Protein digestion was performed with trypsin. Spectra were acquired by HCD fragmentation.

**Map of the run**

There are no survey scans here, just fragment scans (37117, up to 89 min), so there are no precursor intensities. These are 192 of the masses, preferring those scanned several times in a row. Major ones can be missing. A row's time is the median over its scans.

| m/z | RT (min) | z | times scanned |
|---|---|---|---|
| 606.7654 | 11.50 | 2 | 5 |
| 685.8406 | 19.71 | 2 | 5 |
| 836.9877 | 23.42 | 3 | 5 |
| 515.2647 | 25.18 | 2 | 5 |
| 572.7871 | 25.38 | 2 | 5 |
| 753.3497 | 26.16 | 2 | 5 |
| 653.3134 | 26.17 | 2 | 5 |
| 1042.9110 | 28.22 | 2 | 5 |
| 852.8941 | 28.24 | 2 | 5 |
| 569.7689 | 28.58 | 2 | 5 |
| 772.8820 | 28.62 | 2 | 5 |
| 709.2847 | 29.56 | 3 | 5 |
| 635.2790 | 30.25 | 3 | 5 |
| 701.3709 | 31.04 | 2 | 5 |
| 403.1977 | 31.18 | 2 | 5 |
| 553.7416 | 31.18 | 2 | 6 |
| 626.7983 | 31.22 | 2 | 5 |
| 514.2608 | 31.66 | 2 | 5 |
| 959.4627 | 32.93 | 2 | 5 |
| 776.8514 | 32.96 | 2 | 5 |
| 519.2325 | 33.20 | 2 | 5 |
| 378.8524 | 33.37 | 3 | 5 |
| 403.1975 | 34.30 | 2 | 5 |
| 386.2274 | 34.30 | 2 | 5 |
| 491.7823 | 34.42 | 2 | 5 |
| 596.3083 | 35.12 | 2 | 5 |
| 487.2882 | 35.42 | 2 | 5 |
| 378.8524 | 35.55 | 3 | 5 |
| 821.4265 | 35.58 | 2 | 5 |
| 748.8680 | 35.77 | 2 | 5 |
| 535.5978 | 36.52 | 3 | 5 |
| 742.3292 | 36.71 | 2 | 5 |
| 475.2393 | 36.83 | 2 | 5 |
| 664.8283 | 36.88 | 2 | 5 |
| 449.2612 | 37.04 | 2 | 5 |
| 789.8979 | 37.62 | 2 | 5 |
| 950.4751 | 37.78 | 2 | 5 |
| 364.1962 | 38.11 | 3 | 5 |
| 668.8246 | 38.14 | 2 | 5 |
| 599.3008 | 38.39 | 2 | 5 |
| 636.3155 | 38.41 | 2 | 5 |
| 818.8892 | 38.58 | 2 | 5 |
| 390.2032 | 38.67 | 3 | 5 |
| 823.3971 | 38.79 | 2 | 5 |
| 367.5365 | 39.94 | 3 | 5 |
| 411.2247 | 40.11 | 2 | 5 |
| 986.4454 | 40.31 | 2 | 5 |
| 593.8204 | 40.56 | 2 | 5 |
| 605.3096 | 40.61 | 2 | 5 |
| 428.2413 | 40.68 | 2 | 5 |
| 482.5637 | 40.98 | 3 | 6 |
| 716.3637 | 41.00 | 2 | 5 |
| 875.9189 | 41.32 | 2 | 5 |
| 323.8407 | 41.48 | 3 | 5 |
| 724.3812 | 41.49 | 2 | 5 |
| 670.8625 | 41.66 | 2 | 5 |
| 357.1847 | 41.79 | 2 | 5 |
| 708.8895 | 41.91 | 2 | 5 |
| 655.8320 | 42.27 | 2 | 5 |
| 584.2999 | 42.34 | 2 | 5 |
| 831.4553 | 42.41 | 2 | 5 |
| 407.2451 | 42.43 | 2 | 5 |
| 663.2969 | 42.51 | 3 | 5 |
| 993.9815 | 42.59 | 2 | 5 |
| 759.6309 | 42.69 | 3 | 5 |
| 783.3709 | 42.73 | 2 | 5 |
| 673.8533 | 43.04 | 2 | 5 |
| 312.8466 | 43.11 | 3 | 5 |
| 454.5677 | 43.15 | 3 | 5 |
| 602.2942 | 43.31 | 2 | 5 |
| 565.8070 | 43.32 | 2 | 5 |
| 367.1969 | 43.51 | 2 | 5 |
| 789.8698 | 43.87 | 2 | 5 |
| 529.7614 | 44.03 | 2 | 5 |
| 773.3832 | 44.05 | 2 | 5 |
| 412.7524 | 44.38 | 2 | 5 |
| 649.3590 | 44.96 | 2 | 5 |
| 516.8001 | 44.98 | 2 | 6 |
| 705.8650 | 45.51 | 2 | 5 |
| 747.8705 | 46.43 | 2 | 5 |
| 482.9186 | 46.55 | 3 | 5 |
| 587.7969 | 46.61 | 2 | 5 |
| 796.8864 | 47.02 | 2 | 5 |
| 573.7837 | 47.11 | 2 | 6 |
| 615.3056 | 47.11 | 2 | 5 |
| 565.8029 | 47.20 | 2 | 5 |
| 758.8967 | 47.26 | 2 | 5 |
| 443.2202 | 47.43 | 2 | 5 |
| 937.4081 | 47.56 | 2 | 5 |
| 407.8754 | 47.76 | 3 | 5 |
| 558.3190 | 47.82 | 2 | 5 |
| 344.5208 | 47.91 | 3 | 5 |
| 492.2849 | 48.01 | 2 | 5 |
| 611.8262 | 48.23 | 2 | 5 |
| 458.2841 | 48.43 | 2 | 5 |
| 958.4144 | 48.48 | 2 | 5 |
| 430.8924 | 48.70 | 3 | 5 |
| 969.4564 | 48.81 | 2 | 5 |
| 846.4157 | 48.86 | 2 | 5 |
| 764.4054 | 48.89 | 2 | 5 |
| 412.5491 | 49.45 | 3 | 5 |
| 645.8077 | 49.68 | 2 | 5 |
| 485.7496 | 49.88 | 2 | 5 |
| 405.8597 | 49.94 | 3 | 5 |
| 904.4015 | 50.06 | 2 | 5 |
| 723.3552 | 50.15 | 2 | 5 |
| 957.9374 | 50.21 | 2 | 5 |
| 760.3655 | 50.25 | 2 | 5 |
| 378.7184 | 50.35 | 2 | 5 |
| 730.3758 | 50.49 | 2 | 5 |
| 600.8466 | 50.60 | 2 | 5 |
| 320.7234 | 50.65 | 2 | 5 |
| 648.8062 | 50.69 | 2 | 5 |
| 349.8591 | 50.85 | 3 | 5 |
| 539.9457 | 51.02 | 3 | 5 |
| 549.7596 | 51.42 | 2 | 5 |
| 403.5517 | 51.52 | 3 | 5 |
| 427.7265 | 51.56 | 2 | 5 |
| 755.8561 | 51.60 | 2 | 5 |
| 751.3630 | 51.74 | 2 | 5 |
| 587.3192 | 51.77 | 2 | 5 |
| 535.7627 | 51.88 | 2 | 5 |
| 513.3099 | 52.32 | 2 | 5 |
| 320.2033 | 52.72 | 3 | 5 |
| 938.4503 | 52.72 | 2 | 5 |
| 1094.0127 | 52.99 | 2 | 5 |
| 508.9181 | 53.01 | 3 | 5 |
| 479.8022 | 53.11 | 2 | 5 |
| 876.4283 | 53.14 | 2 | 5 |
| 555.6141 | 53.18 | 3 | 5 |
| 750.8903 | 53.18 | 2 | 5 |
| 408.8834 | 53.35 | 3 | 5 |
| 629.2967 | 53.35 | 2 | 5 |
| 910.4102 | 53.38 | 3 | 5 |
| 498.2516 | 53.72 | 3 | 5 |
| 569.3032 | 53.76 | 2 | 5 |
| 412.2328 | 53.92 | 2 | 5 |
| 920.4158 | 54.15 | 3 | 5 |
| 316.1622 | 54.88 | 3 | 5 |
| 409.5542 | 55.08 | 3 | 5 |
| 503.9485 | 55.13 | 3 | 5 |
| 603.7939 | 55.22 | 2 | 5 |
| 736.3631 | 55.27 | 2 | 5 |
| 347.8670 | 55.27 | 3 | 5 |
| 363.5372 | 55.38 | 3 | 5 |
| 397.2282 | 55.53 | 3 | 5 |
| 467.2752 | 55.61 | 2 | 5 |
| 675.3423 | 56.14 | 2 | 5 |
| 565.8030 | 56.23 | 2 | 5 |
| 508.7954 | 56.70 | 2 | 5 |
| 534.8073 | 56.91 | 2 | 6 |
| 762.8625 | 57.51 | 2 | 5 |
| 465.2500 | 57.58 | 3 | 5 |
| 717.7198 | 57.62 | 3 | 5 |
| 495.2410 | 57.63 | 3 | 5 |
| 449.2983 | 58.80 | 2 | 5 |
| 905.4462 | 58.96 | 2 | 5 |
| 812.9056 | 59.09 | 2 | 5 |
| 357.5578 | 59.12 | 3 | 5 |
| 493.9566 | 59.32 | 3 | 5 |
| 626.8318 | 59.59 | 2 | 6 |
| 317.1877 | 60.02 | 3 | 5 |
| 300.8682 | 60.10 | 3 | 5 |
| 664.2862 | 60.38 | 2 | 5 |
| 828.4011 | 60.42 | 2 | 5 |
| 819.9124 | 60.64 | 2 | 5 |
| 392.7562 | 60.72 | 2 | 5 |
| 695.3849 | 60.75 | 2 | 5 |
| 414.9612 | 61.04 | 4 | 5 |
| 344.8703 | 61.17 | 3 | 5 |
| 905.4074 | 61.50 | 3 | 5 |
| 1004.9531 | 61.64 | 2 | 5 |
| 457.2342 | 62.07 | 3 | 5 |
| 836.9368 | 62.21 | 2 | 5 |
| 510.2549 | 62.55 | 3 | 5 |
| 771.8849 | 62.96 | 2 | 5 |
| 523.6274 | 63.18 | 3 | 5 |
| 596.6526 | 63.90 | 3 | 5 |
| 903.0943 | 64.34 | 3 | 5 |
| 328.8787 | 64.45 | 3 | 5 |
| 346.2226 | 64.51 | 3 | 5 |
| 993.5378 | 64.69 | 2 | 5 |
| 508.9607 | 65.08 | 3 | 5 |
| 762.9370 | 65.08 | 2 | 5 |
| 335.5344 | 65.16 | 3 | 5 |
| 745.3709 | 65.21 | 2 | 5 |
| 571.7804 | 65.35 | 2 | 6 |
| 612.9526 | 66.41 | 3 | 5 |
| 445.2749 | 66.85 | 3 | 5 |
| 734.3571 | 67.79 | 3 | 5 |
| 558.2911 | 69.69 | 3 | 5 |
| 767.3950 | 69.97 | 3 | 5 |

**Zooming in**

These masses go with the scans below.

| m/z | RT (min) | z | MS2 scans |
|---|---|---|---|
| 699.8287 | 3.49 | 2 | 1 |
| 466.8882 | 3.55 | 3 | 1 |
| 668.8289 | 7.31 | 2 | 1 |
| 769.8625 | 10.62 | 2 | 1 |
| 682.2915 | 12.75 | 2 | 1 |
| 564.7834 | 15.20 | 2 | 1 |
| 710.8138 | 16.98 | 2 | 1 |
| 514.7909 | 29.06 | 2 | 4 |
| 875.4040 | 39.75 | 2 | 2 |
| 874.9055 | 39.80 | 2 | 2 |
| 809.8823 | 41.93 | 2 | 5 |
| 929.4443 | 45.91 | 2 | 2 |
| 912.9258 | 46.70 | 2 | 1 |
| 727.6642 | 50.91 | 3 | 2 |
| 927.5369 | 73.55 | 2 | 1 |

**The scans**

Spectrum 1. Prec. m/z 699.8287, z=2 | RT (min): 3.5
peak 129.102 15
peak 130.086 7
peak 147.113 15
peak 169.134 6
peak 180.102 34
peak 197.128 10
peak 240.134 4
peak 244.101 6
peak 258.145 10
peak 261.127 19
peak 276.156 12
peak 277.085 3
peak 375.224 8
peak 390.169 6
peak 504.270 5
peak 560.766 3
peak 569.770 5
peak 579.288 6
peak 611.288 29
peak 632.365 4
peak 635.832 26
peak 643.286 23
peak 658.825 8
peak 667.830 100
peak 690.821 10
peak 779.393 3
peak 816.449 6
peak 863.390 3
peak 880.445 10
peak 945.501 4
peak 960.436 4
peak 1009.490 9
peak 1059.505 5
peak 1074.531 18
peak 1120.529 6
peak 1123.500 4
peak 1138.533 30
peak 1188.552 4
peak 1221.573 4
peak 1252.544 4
Peak annotations: 147.11 [y1 +K], 276.16 [y2 +E], 375.22 [y3 +V], 504.27 [y4 +E], 632.37 [y5 +K], 779.39 [y6 +M[+15.9949]], 880.45 [y7 +T], 1009.49 [y8 +E], 1138.53 [y9 +E], 569.77 [y9(2+)], 643.29 [y10(2+) +M[+15.9949]], 261.13 [b2 +IM[+15.9949]], 390.17 [b3 +E], 1123.50 [b9], 1252.54 [b10 +E], 129.10 [y1-18], 130.09 [y1-17], 258.15 [y2-18], 816.45 [y7-64], 1074.53 [y9-64], 1120.53 [y9-18], 560.77 [y9-18(2+)], 1221.57 [y10-64], 611.29 [y10-64(2+)], 197.13 [b2-64], 960.44 [b8-64], 1059.51 [b9-64], 1188.55 [b10-64], 667.83 [precursor-64(2+)], 690.82 [precursor-18(2+)]
Best candidate: IM[+15.9949]EETM[+15.9949]KEVEK
Est. probability: 0.99
Lower-ranked matches: none found

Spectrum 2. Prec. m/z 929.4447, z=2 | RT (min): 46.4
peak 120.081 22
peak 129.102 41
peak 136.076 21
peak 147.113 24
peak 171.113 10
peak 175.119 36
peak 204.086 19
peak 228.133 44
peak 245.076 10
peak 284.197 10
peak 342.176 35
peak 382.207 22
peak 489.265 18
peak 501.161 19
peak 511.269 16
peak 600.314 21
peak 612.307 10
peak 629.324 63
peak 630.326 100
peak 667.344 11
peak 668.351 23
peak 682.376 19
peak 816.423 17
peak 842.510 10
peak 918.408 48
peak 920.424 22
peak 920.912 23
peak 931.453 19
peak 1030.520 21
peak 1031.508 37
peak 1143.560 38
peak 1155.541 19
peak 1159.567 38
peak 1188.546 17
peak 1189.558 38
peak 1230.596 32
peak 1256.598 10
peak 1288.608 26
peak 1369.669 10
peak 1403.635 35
Peak annotations: 147.11 [y1 +K], 489.27 [y4 +ENV], 918.41 [y8], 1031.51 [y9 +I], 1159.57 [y10 +Q], 1288.61 [y11 +E], 1403.64 [y12 +D], 228.13 [b2 +IN], 342.18 [b3 +N], 129.10 [y1-18], 920.42 [precursor-18(2+)]
Best candidate: INNLDEQINDAEENVK
Est. probability: 0.99
Lower-ranked matches: none found

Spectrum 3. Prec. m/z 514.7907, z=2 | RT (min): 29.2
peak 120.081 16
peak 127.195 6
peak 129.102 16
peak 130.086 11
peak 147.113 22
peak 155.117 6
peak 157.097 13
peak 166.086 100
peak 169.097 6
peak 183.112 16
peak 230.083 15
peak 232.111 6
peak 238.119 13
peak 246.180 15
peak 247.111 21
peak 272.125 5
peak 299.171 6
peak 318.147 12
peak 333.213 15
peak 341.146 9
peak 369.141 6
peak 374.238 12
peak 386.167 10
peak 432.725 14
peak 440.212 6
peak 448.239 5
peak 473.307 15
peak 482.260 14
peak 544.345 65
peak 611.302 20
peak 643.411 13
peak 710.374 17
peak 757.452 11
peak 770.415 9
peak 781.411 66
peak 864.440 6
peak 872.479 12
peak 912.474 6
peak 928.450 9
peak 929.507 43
Peak annotations: 147.11 [y1 +K], 246.18 [y2 +V], 374.24 [y3 +Q], 473.31 [y4 +V], 544.35 [y5 +A], 643.41 [y6 +V], 757.45 [y7 +N], 872.48 [y8 +D], 929.51 [y9 +G], 157.10 [b2 +VG], 272.13 [b3 +D], 386.17 [b4 +N], 130.09 [y1-17], 912.47 [y9-17], 369.14 [b4-17], 129.10 [a2], 299.17 [internal AVQ]
Best candidate: VGDNVAVQVK
Est. probability: 0.99
Lower-ranked matches: none found
Likely co-fragmented peptide: VM[+15.9949]AVYDSVK, charge 2, m/z 514.26; its peaks: 247.11 [b2], 318.15 [b3], 333.21 [y3], 448.24 [y4], 611.30 [y5], 710.37 [y6], 781.41 [y7]

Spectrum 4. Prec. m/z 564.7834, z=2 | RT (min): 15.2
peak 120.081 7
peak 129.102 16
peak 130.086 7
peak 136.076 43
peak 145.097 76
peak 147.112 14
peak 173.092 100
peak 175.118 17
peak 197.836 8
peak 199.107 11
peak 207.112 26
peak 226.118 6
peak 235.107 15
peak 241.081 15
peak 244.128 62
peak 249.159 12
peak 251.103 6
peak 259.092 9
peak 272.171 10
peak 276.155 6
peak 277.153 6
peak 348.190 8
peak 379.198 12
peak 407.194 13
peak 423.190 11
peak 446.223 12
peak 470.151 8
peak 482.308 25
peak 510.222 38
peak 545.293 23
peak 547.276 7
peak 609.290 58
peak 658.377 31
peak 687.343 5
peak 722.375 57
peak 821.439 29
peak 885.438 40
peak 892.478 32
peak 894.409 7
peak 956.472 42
Peak annotations: 147.11 [y1 +K], 276.16 [y2 +E], 423.19 [y3 +M[+15.9949]], 510.22 [y4 +S], 609.29 [y5 +V], 722.38 [y6 +I], 885.44 [y7 +Y], 956.47 [y8 +A], 173.09 [b2 +TA], 244.13 [b3 +A], 407.19 [b4 +Y], 129.10 [y1-18], 130.09 [y1-17], 446.22 [y4-64], 545.29 [y5-64], 658.38 [y6-64], 821.44 [y7-64], 892.48 [y8-64], 226.12 [b3-18], 145.10 [a2], 379.20 [a4], 207.11 [internal AY-28], 235.11 [internal AY], 249.16 [internal YI-28], 277.15 [internal YI], 348.19 [internal AYI], 136.08 [imm Y]
Best candidate: TAAYIVSM[+15.9949]EK
Est. probability: 0.99
Lower-ranked matches: none found

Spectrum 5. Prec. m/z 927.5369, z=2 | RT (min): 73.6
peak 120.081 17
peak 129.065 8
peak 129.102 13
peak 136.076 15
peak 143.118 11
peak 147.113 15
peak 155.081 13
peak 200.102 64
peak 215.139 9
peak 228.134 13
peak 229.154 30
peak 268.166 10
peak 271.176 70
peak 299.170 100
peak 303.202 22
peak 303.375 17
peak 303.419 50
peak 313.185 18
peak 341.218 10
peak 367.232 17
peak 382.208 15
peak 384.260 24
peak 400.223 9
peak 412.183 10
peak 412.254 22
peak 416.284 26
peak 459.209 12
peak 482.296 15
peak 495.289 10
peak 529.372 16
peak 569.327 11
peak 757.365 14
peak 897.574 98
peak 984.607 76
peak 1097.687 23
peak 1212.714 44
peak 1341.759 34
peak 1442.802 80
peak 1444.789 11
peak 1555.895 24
Peak annotations: 147.11 [y1 +K], 303.20 [y3 +GV], 416.28 [y4 +I], 529.37 [y5 +I], 897.57 [y9], 984.61 [y10 +S], 1097.69 [y11 +L], 1212.71 [y12 +D], 1341.76 [y13 +E], 1442.80 [y14 +T], 1555.90 [y15 +I], 129.07 [b2 +AG], 200.10 [b3 +A], 299.17 [b4 +V], 412.25 [b5 +I], 757.37 [b8 +TED], 129.10 [y1-18], 229.15 [y2-17], 495.29 [b6-18], 271.18 [a4], 384.26 [a5], 215.14 [internal IT], 228.13 [internal GAV], 341.22 [internal GAVI], 459.21 [internal ITED], 482.30 [internal PASLI]
Best candidate: AGAVITEDLSPASLIIGVK
Est. probability: 0.99
Lower-ranked matches: none found

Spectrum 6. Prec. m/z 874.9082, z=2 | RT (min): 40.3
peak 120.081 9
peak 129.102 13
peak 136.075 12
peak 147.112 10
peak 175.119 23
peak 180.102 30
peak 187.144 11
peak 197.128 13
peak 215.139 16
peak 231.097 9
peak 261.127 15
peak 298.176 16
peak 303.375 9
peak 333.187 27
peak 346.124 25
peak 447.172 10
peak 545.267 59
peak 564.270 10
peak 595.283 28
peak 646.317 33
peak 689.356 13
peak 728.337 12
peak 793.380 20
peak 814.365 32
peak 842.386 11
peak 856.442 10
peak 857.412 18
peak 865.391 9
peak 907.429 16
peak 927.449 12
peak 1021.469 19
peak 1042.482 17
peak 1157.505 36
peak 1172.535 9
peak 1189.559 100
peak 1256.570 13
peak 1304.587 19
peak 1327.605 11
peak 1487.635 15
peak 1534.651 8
Peak annotations: 175.12 [y1 +R], 333.19 [y3 +TG], 545.27 [y5 +PD], 646.32 [y6 +T], 793.38 [y7 +F], 907.43 [y8 +N], 1021.47 [y9 +N], 1189.56 [y11 +PA], 595.28 [y11(2+)], 1304.59 [y12 +D], 215.14 [b2 +IT], 842.39 [b8], 1172.54 [y11-17], 197.13 [b2-18], 298.18 [b3-18], 187.14 [a2], 231.10 [internal TE], 346.12 [internal TED], 447.17 [internal TTED], 120.08 [imm F]
Best candidate: ITTEDPANNFTPDTGR
Est. probability: 0.99
Lower-ranked matches: none found

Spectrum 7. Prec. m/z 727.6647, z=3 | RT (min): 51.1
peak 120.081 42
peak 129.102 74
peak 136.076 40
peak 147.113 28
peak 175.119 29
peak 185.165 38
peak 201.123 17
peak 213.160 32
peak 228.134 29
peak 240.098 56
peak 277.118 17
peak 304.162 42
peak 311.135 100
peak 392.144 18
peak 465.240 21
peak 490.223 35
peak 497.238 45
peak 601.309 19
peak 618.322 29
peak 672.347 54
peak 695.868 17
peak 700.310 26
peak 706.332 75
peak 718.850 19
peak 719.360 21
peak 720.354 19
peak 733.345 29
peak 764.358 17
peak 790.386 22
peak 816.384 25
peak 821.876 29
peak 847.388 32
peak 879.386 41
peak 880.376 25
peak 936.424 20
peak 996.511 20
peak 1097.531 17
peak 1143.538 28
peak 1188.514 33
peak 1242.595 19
Peak annotations: 175.12 [y1 +R], 304.16 [y2 +E], 490.22 [y4 +GE], 618.32 [y5 +K], 733.35 [y6 +D], 880.38 [y7 +M[+15.9949]], 497.24 [y8(2+) +L], 700.31 [y11(2+) +YQD], 764.36 [y12(2+) +K], 821.88 [y13(2+) +D], 879.39 [y14(2+) +D], 240.10 [b2 +[-17.0265]-QQ], 311.14 [b3 +A], 1188.51 [b10], 816.38 [y7-64], 465.24 [y8-64(2+)], 847.39 [y14-64(2+)], 706.33 [precursor-64(3+)], 136.08 [imm Y]
Best candidate: [-17.0265]-QQALDDKYQDLM[+15.9949]DKGEER
Est. probability: 0.99
Lower-ranked matches: none found

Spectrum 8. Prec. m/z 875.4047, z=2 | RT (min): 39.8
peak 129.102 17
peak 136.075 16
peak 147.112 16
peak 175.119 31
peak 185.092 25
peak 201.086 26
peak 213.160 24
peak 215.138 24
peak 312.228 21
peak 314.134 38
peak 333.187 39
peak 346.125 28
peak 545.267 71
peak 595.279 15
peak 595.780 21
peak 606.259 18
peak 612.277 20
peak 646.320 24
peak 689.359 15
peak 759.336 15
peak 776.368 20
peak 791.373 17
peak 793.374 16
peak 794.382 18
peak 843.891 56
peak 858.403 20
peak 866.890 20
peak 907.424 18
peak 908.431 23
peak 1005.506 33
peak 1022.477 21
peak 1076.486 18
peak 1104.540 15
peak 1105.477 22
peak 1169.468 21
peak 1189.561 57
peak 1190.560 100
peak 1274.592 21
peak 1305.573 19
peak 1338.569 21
Relative to scan 6, this peptide measures about 0.99 Da heavier. Shared peaks include that scan's b2, y1, y3, y5, y6, y7 and y8. Shifted by that mass, divided by the ion's charge: that scan's y11 to 1190.56, y11(2+) to 595.78, y12 to 1305.57.
Peak annotations: 175.12 [y1 +R], 333.19 [y3 +TG], 545.27 [y5 +PD], 646.32 [y6 +T], 793.37 [y7 +F], 907.42 [y8 +N], 1190.56 [y11 +PAN[+0.9840]], 595.78 [y11(2+)], 1305.57 [y12 +D], 215.14 [b2 +IT], 776.37 [y7-17], 759.34 [y14-18(2+)], 866.89 [precursor-17(2+)], 314.13 [internal TPD], 346.13 [internal TED]
Best candidate: ITTEDPAN[+0.9840]NFTPDTGR
Est. probability: 0.75
Lower-ranked matches: ITTEDPANNFTPDTGR at M+1 0.10; another sequence or form 0.15

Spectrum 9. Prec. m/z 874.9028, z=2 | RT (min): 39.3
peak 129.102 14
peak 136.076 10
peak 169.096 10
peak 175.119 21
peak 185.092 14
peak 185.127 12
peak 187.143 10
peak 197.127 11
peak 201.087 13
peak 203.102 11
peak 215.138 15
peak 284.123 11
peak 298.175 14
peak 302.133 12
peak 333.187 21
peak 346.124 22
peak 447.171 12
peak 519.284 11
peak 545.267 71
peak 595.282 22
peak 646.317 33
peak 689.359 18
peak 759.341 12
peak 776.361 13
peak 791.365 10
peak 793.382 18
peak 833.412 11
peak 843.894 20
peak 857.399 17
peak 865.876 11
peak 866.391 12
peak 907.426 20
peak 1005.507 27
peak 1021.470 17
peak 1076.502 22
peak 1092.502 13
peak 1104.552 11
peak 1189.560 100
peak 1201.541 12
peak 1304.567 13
Same precursor as scan 6. Shared peaks include that scan's y3, y5, y6, y7, y8, y9, y11 and y11(2+).
Peak annotations: 175.12 [y1 +R], 333.19 [y3 +TG], 545.27 [y5 +PD], 646.32 [y6 +T], 793.38 [y7 +F], 907.43 [y8 +N], 1021.47 [y9 +N], 1092.50 [y10 +A], 1189.56 [y11 +P], 595.28 [y11(2+)], 215.14 [b2 +IT], 776.36 [y7-17], 197.13 [b2-18], 298.18 [b3-18], 187.14 [a2], 866.39 [precursor-17(2+)], 169.10 [internal PA], 185.09 [internal TT-18], 203.10 [internal TT], 284.12 [internal DPA], 346.12 [internal TED], 447.17 [internal TTED]
Best candidate: ITTEDPANNFTPDTGR
Est. probability: 0.90
Lower-ranked matches: none found

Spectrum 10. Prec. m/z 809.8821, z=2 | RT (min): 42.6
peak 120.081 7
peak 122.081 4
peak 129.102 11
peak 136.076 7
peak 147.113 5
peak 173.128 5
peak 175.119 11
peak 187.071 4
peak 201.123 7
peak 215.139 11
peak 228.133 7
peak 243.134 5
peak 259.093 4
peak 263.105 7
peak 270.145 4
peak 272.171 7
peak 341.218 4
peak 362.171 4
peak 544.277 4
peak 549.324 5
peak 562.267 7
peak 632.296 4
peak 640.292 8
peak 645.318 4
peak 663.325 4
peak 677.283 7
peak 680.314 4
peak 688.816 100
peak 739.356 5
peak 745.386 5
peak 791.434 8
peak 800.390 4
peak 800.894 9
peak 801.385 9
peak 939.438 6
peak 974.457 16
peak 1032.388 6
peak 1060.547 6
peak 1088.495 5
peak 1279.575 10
Peak annotations: none
Best candidate: no reliable match

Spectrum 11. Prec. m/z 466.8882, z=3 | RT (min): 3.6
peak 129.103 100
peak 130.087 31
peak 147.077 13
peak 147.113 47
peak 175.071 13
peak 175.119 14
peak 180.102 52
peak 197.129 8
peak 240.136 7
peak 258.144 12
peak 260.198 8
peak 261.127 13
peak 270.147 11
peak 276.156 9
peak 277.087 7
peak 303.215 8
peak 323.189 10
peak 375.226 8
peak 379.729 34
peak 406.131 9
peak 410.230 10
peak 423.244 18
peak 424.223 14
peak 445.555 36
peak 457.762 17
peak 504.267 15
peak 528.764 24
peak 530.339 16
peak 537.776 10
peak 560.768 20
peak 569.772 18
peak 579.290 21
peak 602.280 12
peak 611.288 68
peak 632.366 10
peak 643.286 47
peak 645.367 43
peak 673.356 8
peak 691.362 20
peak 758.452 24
The same neutral mass as scan 1, in a different charge state and at about the same time. Shared peaks include scan 1's b2, y1, y2, y3, y4, y5, y9(2+) and y10(2+).
Peak annotations: 147.11 [y1 +K], 276.16 [y2 +E], 375.23 [y3 +V], 504.27 [y4 +E], 632.37 [y5 +K], 569.77 [y9(2+)], 643.29 [y10(2+) +M[+15.9949]], 261.13 [b2 +IM[+15.9949]], 129.10 [y1-18], 130.09 [y1-17], 258.14 [y2-18], 560.77 [y9-18(2+)], 611.29 [y10-64(2+)], 197.13 [b2-64], 445.56 [precursor-64(3+)], 406.13 [internal M[+15.9949]EE]
Best candidate: IM[+15.9949]EETM[+15.9949]KEVEK
Est. probability: 0.99
Lower-ranked matches: none found

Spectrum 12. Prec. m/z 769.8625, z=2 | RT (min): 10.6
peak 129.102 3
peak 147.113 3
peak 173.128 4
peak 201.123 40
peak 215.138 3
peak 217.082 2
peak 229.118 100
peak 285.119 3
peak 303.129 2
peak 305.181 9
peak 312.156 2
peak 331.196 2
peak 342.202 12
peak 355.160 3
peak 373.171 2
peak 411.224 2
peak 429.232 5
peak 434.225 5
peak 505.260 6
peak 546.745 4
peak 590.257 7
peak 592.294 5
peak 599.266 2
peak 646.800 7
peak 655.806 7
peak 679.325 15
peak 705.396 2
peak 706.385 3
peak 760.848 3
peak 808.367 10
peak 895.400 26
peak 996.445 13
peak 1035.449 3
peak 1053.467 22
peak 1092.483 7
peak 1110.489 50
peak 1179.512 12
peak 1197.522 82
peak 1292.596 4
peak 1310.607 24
Peak annotations: 147.11 [y1 +K], 305.18 [y3 +GT], 434.23 [y4 +E], 505.26 [y5 +A], 592.29 [y6 +S], 679.33 [y7 +S], 808.37 [y8 +E], 895.40 [y9 +S], 996.45 [y10 +T], 1053.47 [y11 +G], 1110.49 [y12 +G], 1197.52 [y13 +S], 599.27 [y13(2+)], 1310.61 [y14 +I], 655.81 [y14(2+)], 229.12 [b2 +VE], 342.20 [b3 +I], 429.23 [b4 +S], 129.10 [y1-18], 1035.45 [y11-18], 1092.48 [y12-18], 546.75 [y12-18(2+)], 1179.51 [y13-18], 590.26 [y13-18(2+)], 1292.60 [y14-18], 646.80 [y14-18(2+)], 411.22 [b4-18], 201.12 [a2], 217.08 [internal SE], 303.13 [internal SGGT]
Best candidate: VEISGGTSESSAEGTK
Est. probability: 0.99
Lower-ranked matches: none found

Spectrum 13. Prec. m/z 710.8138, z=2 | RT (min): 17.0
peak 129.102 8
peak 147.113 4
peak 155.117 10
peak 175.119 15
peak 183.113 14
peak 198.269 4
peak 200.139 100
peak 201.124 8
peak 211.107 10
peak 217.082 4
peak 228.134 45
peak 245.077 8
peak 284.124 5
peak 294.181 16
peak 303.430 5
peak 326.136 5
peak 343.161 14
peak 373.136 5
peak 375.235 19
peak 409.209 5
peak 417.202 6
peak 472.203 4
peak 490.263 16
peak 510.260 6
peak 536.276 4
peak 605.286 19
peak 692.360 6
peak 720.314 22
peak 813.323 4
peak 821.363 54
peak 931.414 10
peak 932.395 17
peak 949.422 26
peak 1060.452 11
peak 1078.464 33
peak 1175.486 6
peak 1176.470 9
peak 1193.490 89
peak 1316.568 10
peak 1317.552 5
Peak annotations: 175.12 [y1 +R], 375.24 [y3 +SL], 490.26 [y4 +D], 605.29 [y5 +D], 720.31 [y6 +D], 821.36 [y7 +T], 949.42 [y8 +Q], 1078.46 [y9 +E], 1193.49 [y10 +D], 228.13 [b2 +NL], 343.16 [b3 +D], 472.20 [b4 +E], 931.41 [y8-18], 932.40 [y8-17], 1060.45 [y9-18], 1175.49 [y10-18], 1176.47 [y10-17], 211.11 [b2-17], 326.14 [b3-17], 200.14 [a2], 183.11 [internal SL-18], 201.12 [internal SL], 217.08 [internal TD], 245.08 [internal DE], 373.14 [internal DEQ]
Best candidate: NLDEQTDDDSLR
Est. probability: 0.99
Lower-ranked matches: none found

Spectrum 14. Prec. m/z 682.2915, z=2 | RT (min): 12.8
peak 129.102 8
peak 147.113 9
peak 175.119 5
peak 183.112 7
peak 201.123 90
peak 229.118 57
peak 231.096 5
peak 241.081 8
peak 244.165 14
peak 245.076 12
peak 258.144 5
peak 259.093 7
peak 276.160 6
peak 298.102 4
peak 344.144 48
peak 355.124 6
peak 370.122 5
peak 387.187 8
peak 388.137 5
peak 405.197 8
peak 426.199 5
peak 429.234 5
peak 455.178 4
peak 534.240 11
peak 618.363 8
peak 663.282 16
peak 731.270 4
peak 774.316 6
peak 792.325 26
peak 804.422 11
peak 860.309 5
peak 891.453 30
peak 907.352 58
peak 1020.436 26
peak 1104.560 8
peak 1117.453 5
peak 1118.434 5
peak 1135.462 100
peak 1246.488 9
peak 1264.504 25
Peak annotations: 147.11 [y1 +K], 405.20 [y3 +EE], 534.24 [y4 +E], 663.28 [y5 +E], 792.33 [y6 +E], 907.35 [y7 +D], 1020.44 [y8 +L], 1135.46 [y9 +D], 1264.50 [y10 +E], 229.12 [b2 +VE], 344.14 [b3 +D], 129.10 [y1-18], 258.14 [y2-18], 387.19 [y3-18], 774.32 [y6-18], 1117.45 [y9-18], 1118.43 [y9-17], 1246.49 [y10-18], 201.12 [a2], 231.10 [internal EE-28], 241.08 [internal EE-18], 245.08 [internal ED], 259.09 [internal EE], 370.12 [internal EEE-18], 388.14 [internal EEE]
Best candidate: VEDLDEEEEEK
Est. probability: 0.99
Lower-ranked matches: none found

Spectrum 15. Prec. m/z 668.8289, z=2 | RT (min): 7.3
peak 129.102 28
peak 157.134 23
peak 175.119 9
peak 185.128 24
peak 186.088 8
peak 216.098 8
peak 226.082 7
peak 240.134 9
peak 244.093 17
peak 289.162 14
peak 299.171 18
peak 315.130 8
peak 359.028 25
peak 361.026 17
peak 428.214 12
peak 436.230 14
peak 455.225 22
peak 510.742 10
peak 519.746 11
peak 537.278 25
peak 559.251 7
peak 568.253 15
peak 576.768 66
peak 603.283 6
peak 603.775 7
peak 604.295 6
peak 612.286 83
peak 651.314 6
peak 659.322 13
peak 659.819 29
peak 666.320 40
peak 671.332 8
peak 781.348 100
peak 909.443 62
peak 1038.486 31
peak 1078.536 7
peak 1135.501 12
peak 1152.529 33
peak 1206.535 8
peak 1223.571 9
Peak annotations: 175.12 [y1 +R], 289.16 [y3 +GG], 436.23 [y4 +F], 537.28 [y5 +T], 666.32 [y6 +E], 781.35 [y7 +D], 909.44 [y8 +K], 455.23 [y8(2+)], 1038.49 [y9 +E], 519.75 [y9(2+)], 1152.53 [y10 +N], 576.77 [y10(2+)], 1223.57 [y11 +A], 612.29 [y11(2+)], 185.13 [b2 +IA], 299.17 [b3 +N], 428.21 [b4 +E], 671.33 [b6 +KD], 510.74 [y9-18(2+)], 1135.50 [y10-17], 568.25 [y10-17(2+)], 1206.54 [y11-17], 603.28 [y11-18(2+)], 603.78 [y11-17(2+)], 157.13 [a2], 659.82 [precursor-18(2+)], 186.09 [internal AN], 216.10 [internal NE-28], 226.08 [internal NE-18], 244.09 [internal NE], 315.13 [internal ANE]
Best candidate: IANEKDETFGGR
Est. probability: 0.99
Lower-ranked matches: none found

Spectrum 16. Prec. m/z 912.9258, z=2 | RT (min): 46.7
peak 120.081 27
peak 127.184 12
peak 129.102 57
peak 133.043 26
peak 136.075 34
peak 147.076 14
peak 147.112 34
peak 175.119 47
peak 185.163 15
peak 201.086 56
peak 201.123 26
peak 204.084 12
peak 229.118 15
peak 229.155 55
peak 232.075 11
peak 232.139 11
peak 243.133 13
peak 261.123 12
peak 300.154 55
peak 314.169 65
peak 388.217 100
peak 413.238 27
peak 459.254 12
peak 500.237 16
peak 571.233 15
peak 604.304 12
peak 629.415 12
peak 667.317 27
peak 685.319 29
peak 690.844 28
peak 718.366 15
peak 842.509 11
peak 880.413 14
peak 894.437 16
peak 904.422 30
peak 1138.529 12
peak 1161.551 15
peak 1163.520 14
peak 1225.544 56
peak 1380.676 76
Peak annotations: 147.11 [y1 +K], 388.22 [y4 +PGS], 459.25 [y5 +A], 718.37 [y8 +TAS], 1225.54 [y12], 201.09 [b2 +AE], 300.15 [b3 +V], 500.24 [b5 +EA], 129.10 [y1-18], 1161.55 [y12-64]
Best candidate: AEVEAVSSM[+15.9949]WTASAPGSK at M+1
Est. probability: 0.90
Lower-ranked matches: AEVEAVSSMW[+15.9949]TASAPGSK at M+1 0.05

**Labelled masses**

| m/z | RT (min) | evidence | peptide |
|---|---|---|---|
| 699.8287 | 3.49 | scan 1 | IM[+15.9949]EETM[+15.9949]KEVEK |
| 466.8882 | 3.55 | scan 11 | IM[+15.9949]EETM[+15.9949]KEVEK |
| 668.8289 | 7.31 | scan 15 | IANEKDETFGGR |
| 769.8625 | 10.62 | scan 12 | VEISGGTSESSAEGTK |
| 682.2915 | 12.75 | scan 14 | VEDLDEEEEEK |
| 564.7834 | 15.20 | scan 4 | TAAYIVSM[+15.9949]EK |
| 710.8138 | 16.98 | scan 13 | NLDEQTDDDSLR |
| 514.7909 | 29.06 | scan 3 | VGDNVAVQVK |
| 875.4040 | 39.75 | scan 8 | ITTEDPAN[+0.9840]NFTPDTGR (uncertain) |
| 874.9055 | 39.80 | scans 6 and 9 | ITTEDPANNFTPDTGR |
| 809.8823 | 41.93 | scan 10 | unknown |
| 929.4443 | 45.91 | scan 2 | INNLDEQINDAEENVK |
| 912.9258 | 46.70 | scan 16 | AEVEAVSSM[+15.9949]WTASAPGSK at M+1 (site uncertain) |
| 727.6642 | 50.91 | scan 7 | [-17.0265]-QQALDDKYQDLM[+15.9949]DKGEER |
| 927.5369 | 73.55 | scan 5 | AGAVITEDLSPASLIIGVK |